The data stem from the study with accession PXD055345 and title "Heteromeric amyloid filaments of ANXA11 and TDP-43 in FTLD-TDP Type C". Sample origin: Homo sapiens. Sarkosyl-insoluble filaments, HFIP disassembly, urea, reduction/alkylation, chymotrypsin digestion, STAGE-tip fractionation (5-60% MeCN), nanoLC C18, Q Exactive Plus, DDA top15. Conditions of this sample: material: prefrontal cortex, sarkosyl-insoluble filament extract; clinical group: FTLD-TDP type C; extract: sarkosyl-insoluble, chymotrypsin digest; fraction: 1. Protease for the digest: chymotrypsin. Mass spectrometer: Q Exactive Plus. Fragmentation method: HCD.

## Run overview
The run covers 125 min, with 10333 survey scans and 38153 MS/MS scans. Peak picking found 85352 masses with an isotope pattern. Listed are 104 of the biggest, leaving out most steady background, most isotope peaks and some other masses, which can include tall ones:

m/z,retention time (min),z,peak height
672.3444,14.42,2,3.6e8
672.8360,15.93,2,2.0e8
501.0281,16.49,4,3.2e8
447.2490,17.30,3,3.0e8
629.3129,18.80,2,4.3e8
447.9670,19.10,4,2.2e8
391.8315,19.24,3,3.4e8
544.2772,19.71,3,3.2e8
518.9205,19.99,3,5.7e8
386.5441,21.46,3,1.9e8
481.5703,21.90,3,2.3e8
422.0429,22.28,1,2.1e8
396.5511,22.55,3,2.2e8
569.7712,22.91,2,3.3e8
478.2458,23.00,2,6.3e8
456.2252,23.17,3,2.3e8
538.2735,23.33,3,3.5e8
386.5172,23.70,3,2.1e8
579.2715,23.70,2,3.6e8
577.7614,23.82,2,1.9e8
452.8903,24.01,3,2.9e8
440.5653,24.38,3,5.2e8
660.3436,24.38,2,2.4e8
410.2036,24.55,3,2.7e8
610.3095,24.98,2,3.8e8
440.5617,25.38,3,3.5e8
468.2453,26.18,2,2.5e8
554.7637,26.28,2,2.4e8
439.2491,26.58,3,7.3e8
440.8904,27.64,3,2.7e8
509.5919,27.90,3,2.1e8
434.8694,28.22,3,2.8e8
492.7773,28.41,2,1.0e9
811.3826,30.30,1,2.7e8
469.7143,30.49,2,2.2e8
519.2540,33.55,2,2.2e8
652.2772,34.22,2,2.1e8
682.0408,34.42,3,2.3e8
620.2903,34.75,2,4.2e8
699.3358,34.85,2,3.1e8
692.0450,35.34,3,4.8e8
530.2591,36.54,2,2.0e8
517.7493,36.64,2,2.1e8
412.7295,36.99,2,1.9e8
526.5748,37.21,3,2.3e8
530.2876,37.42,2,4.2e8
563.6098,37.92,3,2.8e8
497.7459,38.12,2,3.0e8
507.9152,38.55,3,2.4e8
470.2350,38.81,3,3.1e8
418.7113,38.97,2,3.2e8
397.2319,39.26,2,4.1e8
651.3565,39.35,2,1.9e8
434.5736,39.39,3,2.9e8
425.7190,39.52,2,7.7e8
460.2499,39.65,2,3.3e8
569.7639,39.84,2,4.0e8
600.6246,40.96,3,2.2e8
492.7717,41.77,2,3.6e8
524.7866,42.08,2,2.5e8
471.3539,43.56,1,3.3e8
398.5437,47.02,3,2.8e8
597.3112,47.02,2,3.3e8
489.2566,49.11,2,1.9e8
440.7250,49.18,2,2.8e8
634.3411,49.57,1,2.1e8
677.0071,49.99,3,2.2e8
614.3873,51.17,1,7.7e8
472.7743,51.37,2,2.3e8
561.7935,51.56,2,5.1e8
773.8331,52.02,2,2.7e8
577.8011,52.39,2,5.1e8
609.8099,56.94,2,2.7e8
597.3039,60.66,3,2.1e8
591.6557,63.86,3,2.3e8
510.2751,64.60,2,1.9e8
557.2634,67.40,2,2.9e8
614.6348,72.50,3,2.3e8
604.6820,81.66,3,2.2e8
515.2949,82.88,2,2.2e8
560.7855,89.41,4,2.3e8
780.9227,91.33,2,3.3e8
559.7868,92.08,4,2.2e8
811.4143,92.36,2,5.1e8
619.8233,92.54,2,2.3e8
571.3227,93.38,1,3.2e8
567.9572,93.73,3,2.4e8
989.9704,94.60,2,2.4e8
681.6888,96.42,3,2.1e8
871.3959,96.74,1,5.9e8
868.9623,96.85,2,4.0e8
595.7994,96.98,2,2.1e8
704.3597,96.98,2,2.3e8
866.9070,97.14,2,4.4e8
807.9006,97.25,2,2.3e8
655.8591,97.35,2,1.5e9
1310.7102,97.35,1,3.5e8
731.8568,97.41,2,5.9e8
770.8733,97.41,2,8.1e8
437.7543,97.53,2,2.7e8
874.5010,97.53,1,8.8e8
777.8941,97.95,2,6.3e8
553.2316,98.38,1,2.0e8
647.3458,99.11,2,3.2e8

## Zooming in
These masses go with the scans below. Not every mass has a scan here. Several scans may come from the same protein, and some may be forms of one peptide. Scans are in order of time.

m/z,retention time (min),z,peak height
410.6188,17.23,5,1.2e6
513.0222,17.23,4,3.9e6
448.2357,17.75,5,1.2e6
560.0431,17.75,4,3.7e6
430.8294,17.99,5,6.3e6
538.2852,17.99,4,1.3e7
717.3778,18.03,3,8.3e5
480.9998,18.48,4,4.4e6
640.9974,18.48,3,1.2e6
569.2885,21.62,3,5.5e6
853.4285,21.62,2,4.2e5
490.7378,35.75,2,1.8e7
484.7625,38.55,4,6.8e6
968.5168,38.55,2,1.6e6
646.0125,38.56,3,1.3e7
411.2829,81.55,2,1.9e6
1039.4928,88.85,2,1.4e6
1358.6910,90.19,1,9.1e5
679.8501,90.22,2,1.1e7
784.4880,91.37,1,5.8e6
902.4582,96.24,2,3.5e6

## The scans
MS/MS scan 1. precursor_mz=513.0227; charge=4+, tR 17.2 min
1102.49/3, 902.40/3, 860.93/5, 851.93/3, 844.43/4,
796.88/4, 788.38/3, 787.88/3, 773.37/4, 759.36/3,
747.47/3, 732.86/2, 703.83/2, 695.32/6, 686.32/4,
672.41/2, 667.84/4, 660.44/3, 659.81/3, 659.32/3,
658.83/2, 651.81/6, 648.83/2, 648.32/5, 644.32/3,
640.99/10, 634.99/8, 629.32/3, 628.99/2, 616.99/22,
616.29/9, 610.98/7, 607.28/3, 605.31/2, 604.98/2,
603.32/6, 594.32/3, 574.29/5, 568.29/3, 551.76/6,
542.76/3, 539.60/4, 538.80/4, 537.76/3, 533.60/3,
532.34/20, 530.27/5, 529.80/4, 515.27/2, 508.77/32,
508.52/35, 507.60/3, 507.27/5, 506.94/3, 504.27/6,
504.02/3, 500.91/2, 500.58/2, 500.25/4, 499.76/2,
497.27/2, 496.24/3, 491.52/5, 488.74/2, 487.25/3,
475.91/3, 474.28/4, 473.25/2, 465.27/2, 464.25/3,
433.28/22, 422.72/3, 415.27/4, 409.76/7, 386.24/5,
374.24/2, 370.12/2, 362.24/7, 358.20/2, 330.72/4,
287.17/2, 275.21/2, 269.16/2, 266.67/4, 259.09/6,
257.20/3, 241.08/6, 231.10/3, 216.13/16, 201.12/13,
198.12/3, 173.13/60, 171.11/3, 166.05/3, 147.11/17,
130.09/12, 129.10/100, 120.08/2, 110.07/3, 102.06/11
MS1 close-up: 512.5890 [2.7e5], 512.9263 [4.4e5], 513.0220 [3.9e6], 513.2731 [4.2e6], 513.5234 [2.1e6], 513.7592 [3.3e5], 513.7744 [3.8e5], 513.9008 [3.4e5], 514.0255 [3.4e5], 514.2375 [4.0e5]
Putative peptide: SLKKEEEEEEASKVASKK
Assignment confidence: high, 99%
Labelled peaks: 147.11 is y1, 275.21 is y2, 362.24 is y3, 433.28 is y4, 532.34 is y5, 266.67 is y5^2, 660.44 is y6, 330.72 is y6^2, 747.47 is y7, 374.24 is y7^2, 409.76 is y8^2, 474.28 is y9^2, 538.80 is y10^2, 603.32 is y11^2, 667.84 is y12^2, 796.88 is y14^2, 860.93 is y15^2, 574.29 is y15^3, 616.99 is y16^3, 201.12 is b2, 358.20 is b6^2, 844.43 is b7, 422.72 is b7^2, 487.25 is b8^2, 551.76 is b9^2, 616.29 is b10^2, 651.81 is b11^2, 695.32 is b12^2, 759.36 is b13^2, 539.60 is b14^3, 634.99 is b17^3, 129.10 is y1-18, 130.09 is y1-17, 257.20 is y2-18, 415.27 is y4-18, 465.27 is y9-18^2, 529.80 is y10-18^2, 594.32 is y11-18^2, 658.83 is y12-18^2, 659.32 is y12-17^2, 787.88 is y14-18^2, 788.38 is y14-17^2, 851.93 is y15-18^2, 542.76 is b9-18^2, 607.28 is b10-18^2, 686.32 is b12-18^2, 173.13 is a2, 508.52 is precursor-18^4, 508.77 is precursor-17^4, 171.11 is internal VA, 198.12 is internal SK-18, 216.13 is internal SK, 231.10 is internal EE-28, 241.08 is internal EE-18, 259.09 is internal EE, 269.16 is internal ASK-18, 287.17 is internal ASK, 386.24 is internal KKE, 102.06 is immonium E

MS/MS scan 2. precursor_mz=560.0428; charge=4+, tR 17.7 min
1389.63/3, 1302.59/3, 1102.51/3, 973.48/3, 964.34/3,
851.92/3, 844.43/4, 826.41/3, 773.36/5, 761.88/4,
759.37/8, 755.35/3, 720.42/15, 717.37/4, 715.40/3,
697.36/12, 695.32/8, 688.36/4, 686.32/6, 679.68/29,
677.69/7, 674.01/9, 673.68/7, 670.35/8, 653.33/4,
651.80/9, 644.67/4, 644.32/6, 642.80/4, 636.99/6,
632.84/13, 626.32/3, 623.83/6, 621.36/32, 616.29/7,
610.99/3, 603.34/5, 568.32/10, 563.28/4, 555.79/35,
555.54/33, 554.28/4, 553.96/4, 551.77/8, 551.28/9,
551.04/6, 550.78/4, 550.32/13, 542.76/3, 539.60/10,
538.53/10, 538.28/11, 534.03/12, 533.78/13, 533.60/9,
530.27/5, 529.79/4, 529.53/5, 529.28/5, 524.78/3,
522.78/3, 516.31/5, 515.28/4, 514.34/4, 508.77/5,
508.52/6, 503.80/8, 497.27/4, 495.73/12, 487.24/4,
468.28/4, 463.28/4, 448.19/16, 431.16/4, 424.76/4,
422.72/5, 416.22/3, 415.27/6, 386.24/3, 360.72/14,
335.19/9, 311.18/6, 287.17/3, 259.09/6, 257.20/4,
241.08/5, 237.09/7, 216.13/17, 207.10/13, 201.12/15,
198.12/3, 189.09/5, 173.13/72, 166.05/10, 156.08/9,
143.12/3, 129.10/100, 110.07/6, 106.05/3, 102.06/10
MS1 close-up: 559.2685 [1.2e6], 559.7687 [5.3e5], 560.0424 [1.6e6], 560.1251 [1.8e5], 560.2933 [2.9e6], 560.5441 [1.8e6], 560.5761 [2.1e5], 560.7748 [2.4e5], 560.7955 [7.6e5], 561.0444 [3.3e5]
Against scan 1, this peptide measures about 188.08 Da heavier. The peaks in common include scan 1's b7^2, b8^2, b9^2, b10^2, b11^2, b12^2, b13^2 and b14^3. Shifted by that mass: that scan's y1 to 335.19 (y3 here), y2 to 463.28 (y4 here), y3 to 550.32 (y5 here), y4 to 621.36 (y6 here), y5 to 720.42 (y7 here).
Putative peptide: SLKKEEEEEEASKVASKKTS
Assignment confidence: high, 99%
Labelled peaks: 106.05 is y1, 207.10 is y2, 335.19 is y3, 463.28 is y4, 550.32 is y5, 621.36 is y6, 311.18 is y6^2, 720.42 is y7, 360.72 is y7^2, 424.76 is y8^2, 468.28 is y9^2, 503.80 is y10^2, 568.32 is y11^2, 632.84 is y12^2, 697.36 is y13^2, 761.88 is y14^2, 826.41 is y15^2, 551.28 is y15^3, 636.99 is y17^3, 679.68 is y18^3, 717.37 is y19^3, 538.28 is y19^4, 201.12 is b2, 715.40 is b6, 844.43 is b7, 422.72 is b7^2, 973.48 is b8, 487.24 is b8^2, 551.77 is b9^2, 616.29 is b10^2, 1302.59 is b11, 651.80 is b11^2, 1389.63 is b12, 695.32 is b12^2, 759.37 is b13^2, 539.60 is b14^3, 563.28 is b15^3, 677.69 is b18^3, 189.09 is y2-18, 603.34 is y6-18, 623.83 is y12-18^2, 688.36 is y13-18^2, 542.76 is b9-18^2, 642.80 is b11-18^2, 686.32 is b12-18^2, 173.13 is a2, 555.54 is precursor-18^4, 555.79 is precursor-17^4, 198.12 is internal SK-18, 216.13 is internal SK, 241.08 is internal EE-18, 257.20 is internal KK, 259.09 is internal EE, 287.17 is internal ASK, 386.24 is internal KKE, 415.27 is internal ASKK, 515.28 is internal KKEE, 102.06 is immonium E, 538.53 is y19^4 iso1

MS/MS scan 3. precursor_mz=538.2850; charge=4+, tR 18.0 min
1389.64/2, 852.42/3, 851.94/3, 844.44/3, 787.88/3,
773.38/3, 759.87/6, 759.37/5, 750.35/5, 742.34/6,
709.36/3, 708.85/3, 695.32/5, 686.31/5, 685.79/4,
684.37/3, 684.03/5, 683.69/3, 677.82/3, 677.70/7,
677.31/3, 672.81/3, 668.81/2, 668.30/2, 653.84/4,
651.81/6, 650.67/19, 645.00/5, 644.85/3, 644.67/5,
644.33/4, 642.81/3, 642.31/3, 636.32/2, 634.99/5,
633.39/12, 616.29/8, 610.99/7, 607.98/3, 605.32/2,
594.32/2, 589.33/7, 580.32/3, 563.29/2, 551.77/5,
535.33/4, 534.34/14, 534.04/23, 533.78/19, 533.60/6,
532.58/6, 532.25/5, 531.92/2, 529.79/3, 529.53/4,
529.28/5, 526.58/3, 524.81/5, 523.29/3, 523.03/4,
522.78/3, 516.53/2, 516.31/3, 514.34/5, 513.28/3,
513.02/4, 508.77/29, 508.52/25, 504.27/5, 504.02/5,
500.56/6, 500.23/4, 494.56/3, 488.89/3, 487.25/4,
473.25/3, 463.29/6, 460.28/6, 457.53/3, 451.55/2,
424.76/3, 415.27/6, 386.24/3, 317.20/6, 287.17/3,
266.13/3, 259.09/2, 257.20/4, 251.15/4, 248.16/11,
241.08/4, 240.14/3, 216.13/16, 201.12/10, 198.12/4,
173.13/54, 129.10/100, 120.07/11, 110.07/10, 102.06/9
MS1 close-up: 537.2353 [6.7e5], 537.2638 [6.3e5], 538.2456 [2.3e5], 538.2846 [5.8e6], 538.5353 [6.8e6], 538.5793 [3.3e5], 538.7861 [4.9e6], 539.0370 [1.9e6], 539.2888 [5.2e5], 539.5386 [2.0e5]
Compared with scan 2, the neutral mass is about 87.03 Da lighter. Recurring here: that scan's b9^2, b10^2, b11^2, b12, b12^2, b13^2, b15^3 and b18^3. Shifted by that mass, divided by the ion's charge: scan 2's y2 to 120.07 (y1 here), y3 to 248.16 (y2 here), y5 to 463.29 (y4 here), y7 to 633.39 (y6 here), y7^2 to 317.20 (y6^2 here).
Putative peptide: SLKKEEEEEEASKVASKKT
Assignment confidence: high, 99%
Labelled peaks: 120.07 is y1, 248.16 is y2, 463.29 is y4, 633.39 is y6, 317.20 is y6^2, 424.76 is y8^2, 460.28 is y9^2, 524.81 is y10^2, 589.33 is y11^2, 653.84 is y12^2, 607.98 is y16^3, 650.67 is y17^3, 516.53 is y18^4, 201.12 is b2, 844.44 is b7, 487.25 is b8^2, 551.77 is b9^2, 616.29 is b10^2, 651.81 is b11^2, 1389.64 is b12, 695.32 is b12^2, 759.37 is b13^2, 563.29 is b15^3, 634.99 is b17^3, 677.70 is b18^3, 102.06 is y1-18, 516.31 is y5-18, 580.32 is y11-18^2, 644.85 is y12-18^2, 709.36 is y13-18^2, 642.81 is b11-18^2, 686.31 is b12-18^2, 173.13 is a2, 533.78 is precursor-18^4, 534.04 is precursor-17^4, 198.12 is internal SK-18, 216.13 is internal SK, 241.08 is internal EE-18, 257.20 is internal KK, 259.09 is internal EE, 287.17 is internal ASK, 386.24 is internal KKE, 415.27 is internal ASKK, 759.87 is b13^2 iso1

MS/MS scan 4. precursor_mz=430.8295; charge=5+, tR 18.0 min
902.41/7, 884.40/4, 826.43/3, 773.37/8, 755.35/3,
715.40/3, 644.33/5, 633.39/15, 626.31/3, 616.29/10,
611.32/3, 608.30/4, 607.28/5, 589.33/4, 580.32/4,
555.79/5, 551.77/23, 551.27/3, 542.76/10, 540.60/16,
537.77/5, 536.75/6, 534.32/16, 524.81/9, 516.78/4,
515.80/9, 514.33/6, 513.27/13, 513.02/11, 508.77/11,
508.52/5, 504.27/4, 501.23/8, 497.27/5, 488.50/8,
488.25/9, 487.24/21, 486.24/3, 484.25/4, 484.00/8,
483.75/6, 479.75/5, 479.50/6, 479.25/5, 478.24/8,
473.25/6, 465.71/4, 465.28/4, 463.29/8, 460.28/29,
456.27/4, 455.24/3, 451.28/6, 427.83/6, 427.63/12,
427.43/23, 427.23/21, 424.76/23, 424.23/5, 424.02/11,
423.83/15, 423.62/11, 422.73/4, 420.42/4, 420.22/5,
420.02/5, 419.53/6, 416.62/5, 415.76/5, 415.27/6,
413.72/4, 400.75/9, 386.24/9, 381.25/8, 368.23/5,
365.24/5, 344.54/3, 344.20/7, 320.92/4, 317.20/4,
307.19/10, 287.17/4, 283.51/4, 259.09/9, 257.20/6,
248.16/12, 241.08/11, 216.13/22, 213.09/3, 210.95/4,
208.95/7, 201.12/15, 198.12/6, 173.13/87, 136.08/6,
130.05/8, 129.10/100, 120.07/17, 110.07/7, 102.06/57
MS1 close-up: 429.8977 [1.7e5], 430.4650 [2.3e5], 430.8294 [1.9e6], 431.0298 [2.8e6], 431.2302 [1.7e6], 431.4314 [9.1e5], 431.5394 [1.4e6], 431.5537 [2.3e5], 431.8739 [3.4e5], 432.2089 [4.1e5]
The same neutral mass as scan 3, at another charge and at about the same time. The peaks in common include scan 3's y2, y4, y6, y6^2, y8^2, y9^2, y10^2 and y11^2.
Putative peptide: SLKKEEEEEEASKVASKKT
Assignment confidence: high, 99%
Labelled peaks: 120.07 is y1, 248.16 is y2, 463.29 is y4, 534.32 is y5, 633.39 is y6, 317.20 is y6^2, 381.25 is y7^2, 424.76 is y8^2, 283.51 is y8^3, 460.28 is y9^2, 307.19 is y9^3, 524.81 is y10^2, 589.33 is y11^2, 479.25 is y13^3, 201.12 is b2, 715.40 is b6, 422.73 is b7^2, 487.24 is b8^2, 551.77 is b9^2, 616.29 is b10^2, 102.06 is y1-18, 415.76 is y8-18^2, 451.28 is y9-18^2, 515.80 is y10-18^2, 580.32 is y11-18^2, 826.43 is b7-18, 413.72 is b7-18^2, 478.24 is b8-18^2, 542.76 is b9-18^2, 607.28 is b10-18^2, 173.13 is a2, 427.23 is precursor-18^5, 427.43 is precursor-17^5, 198.12 is internal SK-18, 216.13 is internal SK, 241.08 is internal EE-18, 257.20 is internal KK, 259.09 is internal EE, 287.17 is internal ASK, 368.23 is internal KKE-18, 386.24 is internal KKE, 415.27 is internal ASKK, 427.63 is precursor-17^5 iso1, 427.83 is precursor-17^5 iso2

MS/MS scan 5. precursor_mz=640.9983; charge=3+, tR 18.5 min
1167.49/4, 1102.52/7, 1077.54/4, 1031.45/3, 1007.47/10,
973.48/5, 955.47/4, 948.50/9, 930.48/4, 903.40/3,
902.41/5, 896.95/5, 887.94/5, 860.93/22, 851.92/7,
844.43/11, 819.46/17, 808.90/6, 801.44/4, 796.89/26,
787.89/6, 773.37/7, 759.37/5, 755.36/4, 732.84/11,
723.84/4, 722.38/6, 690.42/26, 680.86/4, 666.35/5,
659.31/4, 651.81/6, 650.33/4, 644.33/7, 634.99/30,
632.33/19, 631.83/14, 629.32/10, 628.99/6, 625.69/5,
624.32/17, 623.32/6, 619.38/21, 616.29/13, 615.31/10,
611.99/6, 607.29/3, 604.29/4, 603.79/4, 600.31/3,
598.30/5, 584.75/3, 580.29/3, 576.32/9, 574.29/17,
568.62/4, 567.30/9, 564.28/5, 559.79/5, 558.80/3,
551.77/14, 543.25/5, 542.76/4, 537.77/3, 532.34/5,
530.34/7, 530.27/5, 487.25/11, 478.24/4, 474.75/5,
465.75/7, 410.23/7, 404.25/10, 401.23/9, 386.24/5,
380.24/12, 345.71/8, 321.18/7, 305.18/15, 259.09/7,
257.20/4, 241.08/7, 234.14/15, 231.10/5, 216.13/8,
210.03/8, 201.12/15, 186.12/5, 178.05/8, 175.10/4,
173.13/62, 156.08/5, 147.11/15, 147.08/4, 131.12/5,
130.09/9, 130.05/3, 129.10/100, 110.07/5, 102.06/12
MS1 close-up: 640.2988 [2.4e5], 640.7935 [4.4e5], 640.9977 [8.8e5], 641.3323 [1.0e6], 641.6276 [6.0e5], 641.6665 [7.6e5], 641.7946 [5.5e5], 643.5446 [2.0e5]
Against scan 1, the neutral mass is about 128.09 Da lighter. Recurring here: that scan's b2, b8^2, b9^2, b10^2, b11^2, b13^2 and y1. Shifted by that mass: scan 1's y3 to 234.14 (y2 here), y4 to 305.18 (y3 here), y5 to 404.25 (y4 here), y6 to 532.34 (y5 here), y7 to 619.38 (y6 here).
Putative peptide: SLKKEEEEEEASKVASK
Assignment confidence: high, 99%
Labelled peaks: 147.11 is y1, 234.14 is y2, 305.18 is y3, 404.25 is y4, 532.34 is y5, 619.38 is y6, 690.42 is y7, 345.71 is y7^2, 819.46 is y8, 410.23 is y8^2, 948.50 is y9, 474.75 is y9^2, 1077.54 is y10, 603.79 is y11^2, 732.84 is y13^2, 796.89 is y14^2, 860.93 is y15^2, 574.29 is y15^3, 611.99 is y16^3, 201.12 is b2, 973.48 is b8, 487.25 is b8^2, 1102.52 is b9, 551.77 is b9^2, 616.29 is b10^2, 651.81 is b11^2, 759.37 is b13^2, 808.90 is b14^2, 887.94 is b16^2, 129.10 is y1-18, 130.09 is y1-17, 216.13 is y2-18, 386.24 is y4-18, 801.44 is y8-18, 401.23 is y8-18^2, 930.48 is y9-18, 465.75 is y9-18^2, 530.27 is y10-18^2, 659.31 is y12-18^2, 723.84 is y13-18^2, 787.89 is y14-18^2, 851.92 is y15-18^2, 955.47 is b8-18, 478.24 is b8-18^2, 542.76 is b9-18^2, 543.25 is b9-17^2, 607.29 is b10-18^2, 173.13 is a2, 634.99 is precursor-18^3, 231.10 is internal EE-28, 241.08 is internal EE-18, 257.20 is internal KK, 259.09 is internal EE, 102.06 is immonium E, 604.29 is y11^2 iso1

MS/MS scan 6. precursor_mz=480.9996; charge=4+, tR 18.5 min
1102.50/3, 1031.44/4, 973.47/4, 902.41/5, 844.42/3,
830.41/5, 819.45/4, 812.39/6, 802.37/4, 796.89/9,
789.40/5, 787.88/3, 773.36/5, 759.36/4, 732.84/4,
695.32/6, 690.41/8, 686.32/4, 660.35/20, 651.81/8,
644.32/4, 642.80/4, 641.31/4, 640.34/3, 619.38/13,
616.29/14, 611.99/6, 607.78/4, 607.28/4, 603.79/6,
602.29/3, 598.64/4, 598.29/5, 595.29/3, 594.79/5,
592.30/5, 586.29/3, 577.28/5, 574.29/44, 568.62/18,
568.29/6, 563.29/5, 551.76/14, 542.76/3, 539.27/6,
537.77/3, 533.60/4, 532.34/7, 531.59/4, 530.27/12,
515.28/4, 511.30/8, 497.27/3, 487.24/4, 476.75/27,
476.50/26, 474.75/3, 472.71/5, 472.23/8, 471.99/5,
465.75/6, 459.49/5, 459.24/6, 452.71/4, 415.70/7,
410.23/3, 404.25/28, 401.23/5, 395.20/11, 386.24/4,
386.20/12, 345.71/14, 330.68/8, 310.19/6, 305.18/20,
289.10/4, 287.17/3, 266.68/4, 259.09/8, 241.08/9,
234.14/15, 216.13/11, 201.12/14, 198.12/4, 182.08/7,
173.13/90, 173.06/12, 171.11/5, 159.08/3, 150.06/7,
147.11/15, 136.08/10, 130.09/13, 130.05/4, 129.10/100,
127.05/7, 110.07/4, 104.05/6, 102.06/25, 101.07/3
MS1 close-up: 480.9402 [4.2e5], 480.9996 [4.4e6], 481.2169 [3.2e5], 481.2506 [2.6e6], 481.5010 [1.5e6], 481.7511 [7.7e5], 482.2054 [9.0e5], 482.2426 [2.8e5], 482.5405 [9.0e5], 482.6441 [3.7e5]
Same neutral mass as scan 5, in a different charge state and at about the same time. Shared peaks include scan 5's y8, y8^2, y9^2, y11^2, y13^2, y14^2, y15^3 and y16^3.
Putative peptide: SLKKEEEEEEASKVASK
Assignment confidence: high, 99%
Labelled peaks: 147.11 is y1, 234.14 is y2, 305.18 is y3, 404.25 is y4, 532.34 is y5, 266.68 is y5^2, 619.38 is y6, 310.19 is y6^2, 690.41 is y7, 345.71 is y7^2, 819.45 is y8, 410.23 is y8^2, 474.75 is y9^2, 539.27 is y10^2, 603.79 is y11^2, 732.84 is y13^2, 796.89 is y14^2, 531.59 is y14^3, 574.29 is y15^3, 611.99 is y16^3, 459.24 is y16^4, 201.12 is b2, 487.24 is b8^2, 551.76 is b9^2, 616.29 is b10^2, 651.81 is b11^2, 695.32 is b12^2, 759.36 is b13^2, 844.42 is b15^2, 563.29 is b15^3, 592.30 is b16^3, 129.10 is y1-18, 130.09 is y1-17, 216.13 is y2-18, 287.17 is y3-18, 386.24 is y4-18, 401.23 is y8-18^2, 465.75 is y9-18^2, 530.27 is y10-18^2, 594.79 is y11-18^2, 595.29 is y11-17^2, 787.88 is y14-18^2, 542.76 is b9-18^2, 607.28 is b10-18^2, 642.80 is b11-18^2, 686.32 is b12-18^2, 173.13 is a2, 476.50 is precursor-18^4, 476.75 is precursor-17^4, 159.08 is internal AS, 171.11 is internal VA, 241.08 is internal EE-18, 259.09 is internal EE, 515.28 is internal KKEE, 102.06 is immonium E, 459.49 is y16^4 iso1, 607.78 is b10-18^2 iso1

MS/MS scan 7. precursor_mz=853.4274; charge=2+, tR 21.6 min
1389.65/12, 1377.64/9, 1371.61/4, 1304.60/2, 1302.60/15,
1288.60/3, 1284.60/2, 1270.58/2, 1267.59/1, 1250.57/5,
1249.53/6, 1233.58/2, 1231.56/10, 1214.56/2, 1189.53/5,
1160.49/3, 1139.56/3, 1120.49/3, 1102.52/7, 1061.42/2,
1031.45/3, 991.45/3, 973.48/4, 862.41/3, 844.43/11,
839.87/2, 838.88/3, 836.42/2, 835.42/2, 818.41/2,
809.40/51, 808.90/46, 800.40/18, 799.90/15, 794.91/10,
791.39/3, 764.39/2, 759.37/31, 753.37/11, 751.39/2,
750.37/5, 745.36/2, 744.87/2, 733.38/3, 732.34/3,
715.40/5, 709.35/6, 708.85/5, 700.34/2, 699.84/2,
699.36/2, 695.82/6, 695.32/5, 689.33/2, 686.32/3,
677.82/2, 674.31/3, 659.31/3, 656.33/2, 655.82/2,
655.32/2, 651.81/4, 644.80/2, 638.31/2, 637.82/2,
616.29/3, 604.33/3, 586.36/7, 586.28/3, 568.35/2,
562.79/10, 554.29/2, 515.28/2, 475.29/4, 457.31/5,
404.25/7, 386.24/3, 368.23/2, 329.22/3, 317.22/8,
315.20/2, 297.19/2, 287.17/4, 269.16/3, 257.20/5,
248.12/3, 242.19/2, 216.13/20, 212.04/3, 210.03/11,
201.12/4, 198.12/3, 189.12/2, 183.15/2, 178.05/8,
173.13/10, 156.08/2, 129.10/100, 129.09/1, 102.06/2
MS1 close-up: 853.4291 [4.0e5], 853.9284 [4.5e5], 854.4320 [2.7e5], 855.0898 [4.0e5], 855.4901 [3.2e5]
Compared with scan 6, the neutral mass is about 215.13 Da lighter. Recurring here: scan 6's b2, b10^2, b11^2, b12^2 and b13^2. Shifted by that mass: that scan's y4 to 189.12 (y2 here), y5 to 317.22 (y3 here), y6 to 404.25 (y4 here), y7 to 475.29 (y5 here), y8 to 604.33 (y6 here).
Putative peptide: SLKKEEEEEEASKVA
Assignment confidence: high, 99%
Labelled peaks: 189.12 is y2, 317.22 is y3, 404.25 is y4, 475.29 is y5, 604.33 is y6, 733.38 is y7, 862.41 is y8, 991.45 is y9, 1120.49 is y10, 1249.53 is y11, 1377.64 is y12, 689.33 is y12^2, 753.37 is y13^2, 201.12 is b2, 329.22 is b3, 457.31 is b4, 586.36 is b5, 715.40 is b6, 844.43 is b7, 973.48 is b8, 1102.52 is b9, 1231.56 is b10, 616.29 is b10^2, 1302.60 is b11, 651.81 is b11^2, 1389.65 is b12, 695.32 is b12^2, 759.37 is b13^2, 808.90 is b14^2, 386.24 is y4-18, 744.87 is y13-17^2, 568.35 is b5-18, 1214.56 is b10-17, 1284.60 is b11-18, 1371.61 is b12-18, 686.32 is b12-18^2, 750.37 is b13-18^2, 799.90 is b14-18^2, 800.40 is b14-17^2, 173.13 is a2, 198.12 is internal SK-18, 216.13 is internal SK, 242.19 is internal LK, 257.20 is internal KK, 269.16 is internal ASK-18, 287.17 is internal ASK, 297.19 is internal SKV-18, 315.20 is internal SKV, 515.28 is internal KKEE, 102.06 is immonium E, 695.82 is b12^2 iso1, 745.36 is y13-17^2 iso1, 809.40 is b14^2 iso1

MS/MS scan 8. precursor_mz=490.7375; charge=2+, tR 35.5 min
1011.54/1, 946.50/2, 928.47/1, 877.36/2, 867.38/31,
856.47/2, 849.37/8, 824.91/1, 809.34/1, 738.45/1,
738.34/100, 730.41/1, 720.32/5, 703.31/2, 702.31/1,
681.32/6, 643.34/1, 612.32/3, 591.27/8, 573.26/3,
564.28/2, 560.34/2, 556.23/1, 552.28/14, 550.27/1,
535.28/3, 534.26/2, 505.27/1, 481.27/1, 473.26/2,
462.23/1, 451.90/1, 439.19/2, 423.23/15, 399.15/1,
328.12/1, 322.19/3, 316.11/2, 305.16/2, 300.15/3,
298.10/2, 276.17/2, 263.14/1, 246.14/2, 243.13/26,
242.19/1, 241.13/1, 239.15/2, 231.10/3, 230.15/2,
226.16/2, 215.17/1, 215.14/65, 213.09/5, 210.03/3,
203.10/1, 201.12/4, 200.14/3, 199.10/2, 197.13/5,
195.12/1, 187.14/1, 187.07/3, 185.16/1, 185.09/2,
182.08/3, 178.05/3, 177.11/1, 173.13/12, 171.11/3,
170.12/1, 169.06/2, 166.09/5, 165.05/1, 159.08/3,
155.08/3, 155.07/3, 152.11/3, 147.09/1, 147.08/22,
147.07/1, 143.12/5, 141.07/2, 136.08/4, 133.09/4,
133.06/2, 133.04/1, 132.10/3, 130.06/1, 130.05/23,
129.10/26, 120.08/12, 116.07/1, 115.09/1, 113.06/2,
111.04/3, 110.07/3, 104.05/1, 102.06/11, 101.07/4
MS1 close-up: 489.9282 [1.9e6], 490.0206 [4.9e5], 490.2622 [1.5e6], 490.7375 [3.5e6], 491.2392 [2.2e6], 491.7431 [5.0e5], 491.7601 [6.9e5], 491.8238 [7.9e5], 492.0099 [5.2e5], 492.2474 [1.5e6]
Putative peptide: LEGEETRF
Assignment confidence: high, 99%
Labelled peaks: 166.09 is y1, 322.19 is y2, 423.23 is y3, 552.28 is y4, 681.32 is y5, 738.34 is y6, 867.38 is y7, 243.13 is b2, 300.15 is b3, 305.16 is y2-17, 534.26 is y4-18, 849.37 is y7-18, 215.14 is a2, 159.08 is internal EG-28, 169.06 is internal EG-18, 187.07 is internal EG, 203.10 is internal ET-28, 213.09 is internal ET-18, 231.10 is internal ET, 298.10 is internal EGE-18, 316.11 is internal EGE, 102.06 is immonium E, 120.08 is immonium F

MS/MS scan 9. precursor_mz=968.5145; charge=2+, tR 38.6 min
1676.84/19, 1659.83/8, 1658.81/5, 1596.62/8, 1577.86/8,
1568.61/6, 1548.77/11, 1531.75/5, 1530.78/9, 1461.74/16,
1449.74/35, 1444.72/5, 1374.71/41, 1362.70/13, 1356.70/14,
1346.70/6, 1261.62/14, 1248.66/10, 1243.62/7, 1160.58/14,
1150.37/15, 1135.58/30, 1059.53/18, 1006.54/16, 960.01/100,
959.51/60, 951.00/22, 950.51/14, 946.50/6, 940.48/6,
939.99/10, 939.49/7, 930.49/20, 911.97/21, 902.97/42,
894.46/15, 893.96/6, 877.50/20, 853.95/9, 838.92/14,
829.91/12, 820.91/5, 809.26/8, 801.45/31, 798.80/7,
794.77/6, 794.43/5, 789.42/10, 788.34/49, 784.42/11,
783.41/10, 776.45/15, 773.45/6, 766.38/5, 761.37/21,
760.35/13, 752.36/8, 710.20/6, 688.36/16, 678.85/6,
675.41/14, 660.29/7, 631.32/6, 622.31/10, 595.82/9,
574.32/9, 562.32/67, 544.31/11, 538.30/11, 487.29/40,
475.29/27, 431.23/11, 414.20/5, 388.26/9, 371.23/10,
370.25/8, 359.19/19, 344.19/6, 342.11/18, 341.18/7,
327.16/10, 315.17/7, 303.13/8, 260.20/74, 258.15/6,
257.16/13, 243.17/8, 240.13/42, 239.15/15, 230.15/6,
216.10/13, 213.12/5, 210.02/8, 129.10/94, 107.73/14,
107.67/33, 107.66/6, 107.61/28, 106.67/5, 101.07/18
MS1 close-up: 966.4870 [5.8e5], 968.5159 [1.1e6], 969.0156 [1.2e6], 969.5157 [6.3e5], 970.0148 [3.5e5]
Putative peptide: KTEKSNIEETTISSQKI
Assignment confidence: high, 99%
Labelled peaks: 260.20 is y2, 388.26 is y3, 475.29 is y4, 562.32 is y5, 675.41 is y6, 776.45 is y7, 877.50 is y8, 1006.54 is y9, 1135.58 is y10, 1248.66 is y11, 1362.70 is y12, 1449.74 is y13, 789.42 is y14^2, 853.95 is y15^2, 230.15 is b2, 359.19 is b3, 487.29 is b4, 574.32 is b5, 688.36 is b6, 801.45 is b7, 930.49 is b8, 1059.53 is b9, 1160.58 is b10, 1261.62 is b11, 631.32 is b11^2, 1374.71 is b12, 1461.74 is b13, 1548.77 is b14, 1676.84 is b15, 838.92 is b15^2, 902.97 is b16^2, 243.17 is y2-17, 370.25 is y3-18, 371.23 is y3-17, 544.31 is y5-18, 213.12 is b2-17, 341.18 is b3-18, 784.42 is b7-17, 1243.62 is b11-18, 622.31 is b11-18^2, 1356.70 is b12-18, 678.85 is b12-18^2, 1444.72 is b13-17, 1530.78 is b14-18, 1531.75 is b14-17, 766.38 is b14-17^2, 1658.81 is b15-18, 829.91 is b15-18^2, 893.96 is b16-18^2, 894.46 is b16-17^2, 773.45 is a7, 959.51 is precursor-18^2, 960.01 is precursor-17^2, 216.10 is internal SQ, 240.13 is internal EK-18, 257.16 is internal QK, 258.15 is internal EK, 303.13 is internal SSQ, 315.17 is internal SNI, 344.19 is internal SQK, 431.23 is internal SSQK, 101.07 is immonium Q

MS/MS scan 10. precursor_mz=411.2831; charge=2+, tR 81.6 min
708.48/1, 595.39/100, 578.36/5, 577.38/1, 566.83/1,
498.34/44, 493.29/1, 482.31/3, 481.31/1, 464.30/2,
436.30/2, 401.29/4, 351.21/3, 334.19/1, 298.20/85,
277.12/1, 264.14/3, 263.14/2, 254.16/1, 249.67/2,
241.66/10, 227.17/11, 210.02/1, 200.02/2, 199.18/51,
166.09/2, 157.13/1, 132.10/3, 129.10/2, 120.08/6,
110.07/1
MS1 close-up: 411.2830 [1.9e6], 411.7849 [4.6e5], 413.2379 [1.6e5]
Putative peptide: LLPPRIL
Assignment confidence: low, 60%
Other possibilities: LIPPLRI (very low, 25%); LLPPRLL (very low, 10%)
Labelled peaks under the best match: 132.10 is y1, 401.29 is y3, 498.34 is y4, 249.67 is y4^2, 595.39 is y5, 298.20 is y5^2, 708.48 is y6, 227.17 is b2, 577.38 is b5, 481.31 is y4-17, 578.36 is y5-17, 199.18 is a2, 254.16 is internal PR, 351.21 is internal PPR, 464.30 is internal LPPR

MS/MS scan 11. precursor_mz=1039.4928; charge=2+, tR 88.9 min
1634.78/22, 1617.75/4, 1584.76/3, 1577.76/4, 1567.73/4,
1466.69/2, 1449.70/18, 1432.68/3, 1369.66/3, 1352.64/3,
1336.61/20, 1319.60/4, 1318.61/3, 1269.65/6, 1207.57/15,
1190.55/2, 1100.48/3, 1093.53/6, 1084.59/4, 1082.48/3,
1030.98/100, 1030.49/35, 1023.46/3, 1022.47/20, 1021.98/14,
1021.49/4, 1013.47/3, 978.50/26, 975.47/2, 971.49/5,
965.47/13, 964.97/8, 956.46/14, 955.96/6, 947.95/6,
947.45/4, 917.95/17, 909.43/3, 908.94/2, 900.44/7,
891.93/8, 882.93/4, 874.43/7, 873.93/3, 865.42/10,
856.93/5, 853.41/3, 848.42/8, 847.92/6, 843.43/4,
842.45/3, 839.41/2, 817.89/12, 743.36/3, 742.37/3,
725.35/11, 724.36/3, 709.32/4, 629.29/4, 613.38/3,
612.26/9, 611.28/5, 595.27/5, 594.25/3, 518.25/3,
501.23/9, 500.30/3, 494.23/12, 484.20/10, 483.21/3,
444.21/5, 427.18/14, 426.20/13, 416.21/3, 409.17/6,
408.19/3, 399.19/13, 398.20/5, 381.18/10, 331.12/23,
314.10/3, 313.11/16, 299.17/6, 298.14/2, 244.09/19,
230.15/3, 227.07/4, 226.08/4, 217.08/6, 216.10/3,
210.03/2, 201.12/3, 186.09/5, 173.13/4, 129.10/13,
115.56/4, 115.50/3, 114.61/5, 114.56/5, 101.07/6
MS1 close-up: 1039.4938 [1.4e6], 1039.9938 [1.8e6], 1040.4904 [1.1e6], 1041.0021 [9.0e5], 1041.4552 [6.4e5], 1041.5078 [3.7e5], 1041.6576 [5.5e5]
Putative peptide: QDSIGQLENDLRNTKSEM
Assignment confidence: high, 99%
Labelled peaks: 494.23 is y4, 595.27 is y5, 709.32 is y6, 865.42 is y7, 978.50 is y8, 1093.53 is y9, 1207.57 is y10, 1336.61 is y11, 1449.70 is y12, 725.35 is y12^2, 1577.76 is y13, 1634.78 is y14, 817.89 is y14^2, 874.43 is y15^2, 917.95 is y16^2, 975.47 is y17^2, 244.09 is b2, 331.12 is b3, 444.21 is b4, 501.23 is b5, 629.29 is b6, 742.37 is b7, 1100.48 is b10, 1369.66 is b12, 1584.76 is b14, 856.93 is b15^2, 900.44 is b16^2, 964.97 is b17^2, 1190.55 is y10-17, 1318.61 is y11-18, 1432.68 is y12-17, 1617.75 is y14-17, 908.94 is y16-18^2, 909.43 is y16-17^2, 226.08 is b2-18, 227.07 is b2-17, 313.11 is b3-18, 314.10 is b3-17, 426.20 is b4-18, 427.18 is b4-17, 483.21 is b5-18, 484.20 is b5-17, 611.28 is b6-18, 612.26 is b6-17, 724.36 is b7-18, 853.41 is b8-18, 1082.48 is b10-18, 1352.64 is b12-17, 1466.69 is b13-17, 1567.73 is b14-17, 847.92 is b15-18^2, 848.42 is b15-17^2, 891.93 is b16-17^2, 955.96 is b17-18^2, 956.46 is b17-17^2, 101.07 is a1, 216.10 is a2, 416.21 is a4, 1030.49 is precursor-18^2, 1030.98 is precursor-17^2, 173.13 is internal SI-28, 186.09 is internal GQ, 201.12 is internal SI, 217.08 is internal SE, 230.15 is internal TK, 299.17 is internal IGQ, 965.47 is b17^2 iso1

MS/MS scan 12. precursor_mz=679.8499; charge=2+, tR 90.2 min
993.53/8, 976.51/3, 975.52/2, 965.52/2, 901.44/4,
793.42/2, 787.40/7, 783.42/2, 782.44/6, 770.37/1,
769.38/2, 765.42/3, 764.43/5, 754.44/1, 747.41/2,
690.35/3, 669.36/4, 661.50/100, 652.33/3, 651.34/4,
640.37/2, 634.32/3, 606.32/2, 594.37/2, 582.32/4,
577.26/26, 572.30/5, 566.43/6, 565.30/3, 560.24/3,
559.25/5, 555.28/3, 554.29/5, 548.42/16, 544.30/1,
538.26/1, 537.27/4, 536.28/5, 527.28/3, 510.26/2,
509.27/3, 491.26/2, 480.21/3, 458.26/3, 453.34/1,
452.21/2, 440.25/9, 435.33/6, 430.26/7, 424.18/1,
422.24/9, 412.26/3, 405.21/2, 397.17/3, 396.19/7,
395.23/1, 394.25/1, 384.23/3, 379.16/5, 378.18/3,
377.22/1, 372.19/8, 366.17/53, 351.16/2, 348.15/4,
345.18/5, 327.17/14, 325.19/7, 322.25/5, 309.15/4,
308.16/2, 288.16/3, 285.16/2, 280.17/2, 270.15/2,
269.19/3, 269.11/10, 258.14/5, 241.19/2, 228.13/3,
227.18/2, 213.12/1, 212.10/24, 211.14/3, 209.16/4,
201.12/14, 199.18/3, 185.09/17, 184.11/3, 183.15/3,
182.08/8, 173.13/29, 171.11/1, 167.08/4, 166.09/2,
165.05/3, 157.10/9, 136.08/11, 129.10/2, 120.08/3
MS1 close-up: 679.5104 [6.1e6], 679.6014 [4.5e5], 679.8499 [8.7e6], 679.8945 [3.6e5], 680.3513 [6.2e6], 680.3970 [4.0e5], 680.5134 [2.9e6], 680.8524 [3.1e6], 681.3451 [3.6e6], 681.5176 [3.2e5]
Putative peptide: SISGLNPLPNPSY
Assignment confidence: high, 99%
Labelled peaks: 182.08 is y1, 269.11 is y2, 366.17 is y3, 480.21 is y4, 577.26 is y5, 690.35 is y6, 787.40 is y7, 901.44 is y8, 201.12 is b2, 288.16 is b3, 345.18 is b4, 458.26 is b5, 572.30 is b6, 669.36 is b7, 782.44 is b8, 993.53 is b10, 348.15 is y3-18, 559.25 is y5-18, 769.38 is y7-18, 770.37 is y7-17, 270.15 is b3-18, 327.17 is b4-18, 440.25 is b5-18, 554.29 is b6-18, 555.28 is b6-17, 651.34 is b7-18, 652.33 is b7-17, 764.43 is b8-18, 765.42 is b8-17, 975.52 is b10-18, 976.51 is b10-17, 173.13 is a2, 430.26 is a5, 754.44 is a8, 157.10 is internal PS-28, 167.08 is internal PS-18, 171.11 is internal GL, 183.15 is internal PL-28, 184.11 is internal NP-28, 185.09 is internal PS, 211.14 is internal PL, 212.10 is internal NP, 228.13 is internal LN, 258.14 is internal ISG, 285.16 is internal GLN, 309.15 is internal PNP, 325.19 is internal LNP, 372.19 is internal SGLN, 396.19 is internal PNPS, 422.24 is internal NPLP, 606.32 is internal PLPNPS, 136.08 is immonium Y

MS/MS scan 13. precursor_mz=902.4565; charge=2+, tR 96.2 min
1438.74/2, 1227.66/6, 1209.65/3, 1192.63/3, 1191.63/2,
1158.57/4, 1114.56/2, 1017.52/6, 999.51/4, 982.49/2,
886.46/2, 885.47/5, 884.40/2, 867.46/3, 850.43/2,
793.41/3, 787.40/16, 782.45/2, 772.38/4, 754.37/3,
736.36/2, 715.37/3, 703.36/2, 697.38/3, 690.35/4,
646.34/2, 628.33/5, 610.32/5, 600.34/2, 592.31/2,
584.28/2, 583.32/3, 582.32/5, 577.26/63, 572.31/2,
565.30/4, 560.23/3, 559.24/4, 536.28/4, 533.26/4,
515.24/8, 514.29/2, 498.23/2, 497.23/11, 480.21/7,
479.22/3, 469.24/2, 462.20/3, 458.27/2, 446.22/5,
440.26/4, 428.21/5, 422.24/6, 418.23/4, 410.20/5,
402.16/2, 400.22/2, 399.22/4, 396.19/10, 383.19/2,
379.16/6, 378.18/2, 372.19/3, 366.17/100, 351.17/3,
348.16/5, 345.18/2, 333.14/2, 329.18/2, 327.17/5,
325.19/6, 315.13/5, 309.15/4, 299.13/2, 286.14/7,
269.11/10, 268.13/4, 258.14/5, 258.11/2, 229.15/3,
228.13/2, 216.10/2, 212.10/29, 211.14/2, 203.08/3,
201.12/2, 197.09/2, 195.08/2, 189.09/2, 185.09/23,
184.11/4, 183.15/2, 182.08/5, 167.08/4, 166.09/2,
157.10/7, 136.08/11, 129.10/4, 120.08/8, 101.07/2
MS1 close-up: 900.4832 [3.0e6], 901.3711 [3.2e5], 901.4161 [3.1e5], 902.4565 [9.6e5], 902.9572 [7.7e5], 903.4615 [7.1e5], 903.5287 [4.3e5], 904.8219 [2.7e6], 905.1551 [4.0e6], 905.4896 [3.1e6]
Relative to scan 12, the neutral mass is about 445.21 Da heavier. Recurring here: that scan's y1, y2, y3, y4, y5, y6 and y7. Moved by the same mass: that scan's b2 to 646.34 (b7 here), b6 to 1017.52 (b11 here), b7 to 1114.56 (b12 here), b8 to 1227.66 (b13 here), b10 to 1438.74 (b15 here).
Putative peptide: STSGLSISGLNPLPNPSY
Assignment confidence: high, 99%
Labelled peaks: 182.08 is y1, 269.11 is y2, 366.17 is y3, 480.21 is y4, 577.26 is y5, 690.35 is y6, 787.40 is y7, 1158.57 is y11, 189.09 is b2, 333.14 is b4, 446.22 is b5, 533.26 is b6, 646.34 is b7, 1017.52 is b11, 1114.56 is b12, 1227.66 is b13, 1438.74 is b15, 348.16 is y3-18, 462.20 is y4-18, 559.24 is y5-18, 560.23 is y5-17, 258.11 is b3-18, 315.13 is b4-18, 428.21 is b5-18, 515.24 is b6-18, 628.33 is b7-18, 772.38 is b9-18, 885.47 is b10-18, 999.51 is b11-18, 1209.65 is b13-18, 418.23 is a5, 157.10 is internal PS-28, 167.08 is internal PS-18, 183.15 is internal PL-28, 184.11 is internal NP-28, 185.09 is internal PS, 201.12 is internal LS, 211.14 is internal PL, 212.10 is internal NP, 228.13 is internal LN, 258.14 is internal SGL, 299.13 is internal NPS, 309.15 is internal PNP, 325.19 is internal LNP, 345.18 is internal SGLS, 372.19 is internal SGLN, 396.19 is internal PNPS, 422.24 is internal NPLP, 136.08 is immonium Y

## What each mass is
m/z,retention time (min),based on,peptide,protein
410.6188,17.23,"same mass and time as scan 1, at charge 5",SLKKEEEEEEASKVASKK,INA
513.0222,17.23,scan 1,SLKKEEEEEEASKVASKK,INA
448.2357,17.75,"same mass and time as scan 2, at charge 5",SLKKEEEEEEASKVASKKTS,INA
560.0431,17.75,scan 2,SLKKEEEEEEASKVASKKTS,INA
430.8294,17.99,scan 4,SLKKEEEEEEASKVASKKT,INA
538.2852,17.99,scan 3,SLKKEEEEEEASKVASKKT,INA
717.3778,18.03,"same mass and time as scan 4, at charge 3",SLKKEEEEEEASKVASKKT,INA
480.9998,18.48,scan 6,SLKKEEEEEEASKVASK,INA
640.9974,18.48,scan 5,SLKKEEEEEEASKVASK,INA
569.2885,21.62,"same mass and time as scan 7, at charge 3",SLKKEEEEEEASKVA,INA
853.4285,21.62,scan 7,SLKKEEEEEEASKVA,INA
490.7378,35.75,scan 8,LEGEETRF,INA (or a close relative)
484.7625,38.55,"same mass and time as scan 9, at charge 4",KTEKSNIEETTISSQKI,INA
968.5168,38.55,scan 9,KTEKSNIEETTISSQKI,INA
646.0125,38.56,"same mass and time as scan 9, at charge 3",KTEKSNIEETTISSQKI,INA
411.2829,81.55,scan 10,LLPPRIL (uncertain),"INA (or a close relative), if the peptide is right"
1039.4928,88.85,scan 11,QDSIGQLENDLRNTKSEM,INA
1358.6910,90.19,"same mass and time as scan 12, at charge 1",SISGLNPLPNPSY,INA
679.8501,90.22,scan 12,SISGLNPLPNPSY,INA
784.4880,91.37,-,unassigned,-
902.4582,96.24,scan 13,STSGLSISGLNPLPNPSY,INA

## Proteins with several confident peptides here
- Scans 1, 2, 3, 4, 5, 6, 7, 8, 9, 11, 12 and 13: 10 peptides of Alpha-internexin (INA, Q16352). These scans cover residues 355-372, 400-425, 445-464 and 483-499 of its 499 residues. 1 of the peptides could also come from a close relative. Scan 10 may belong here too.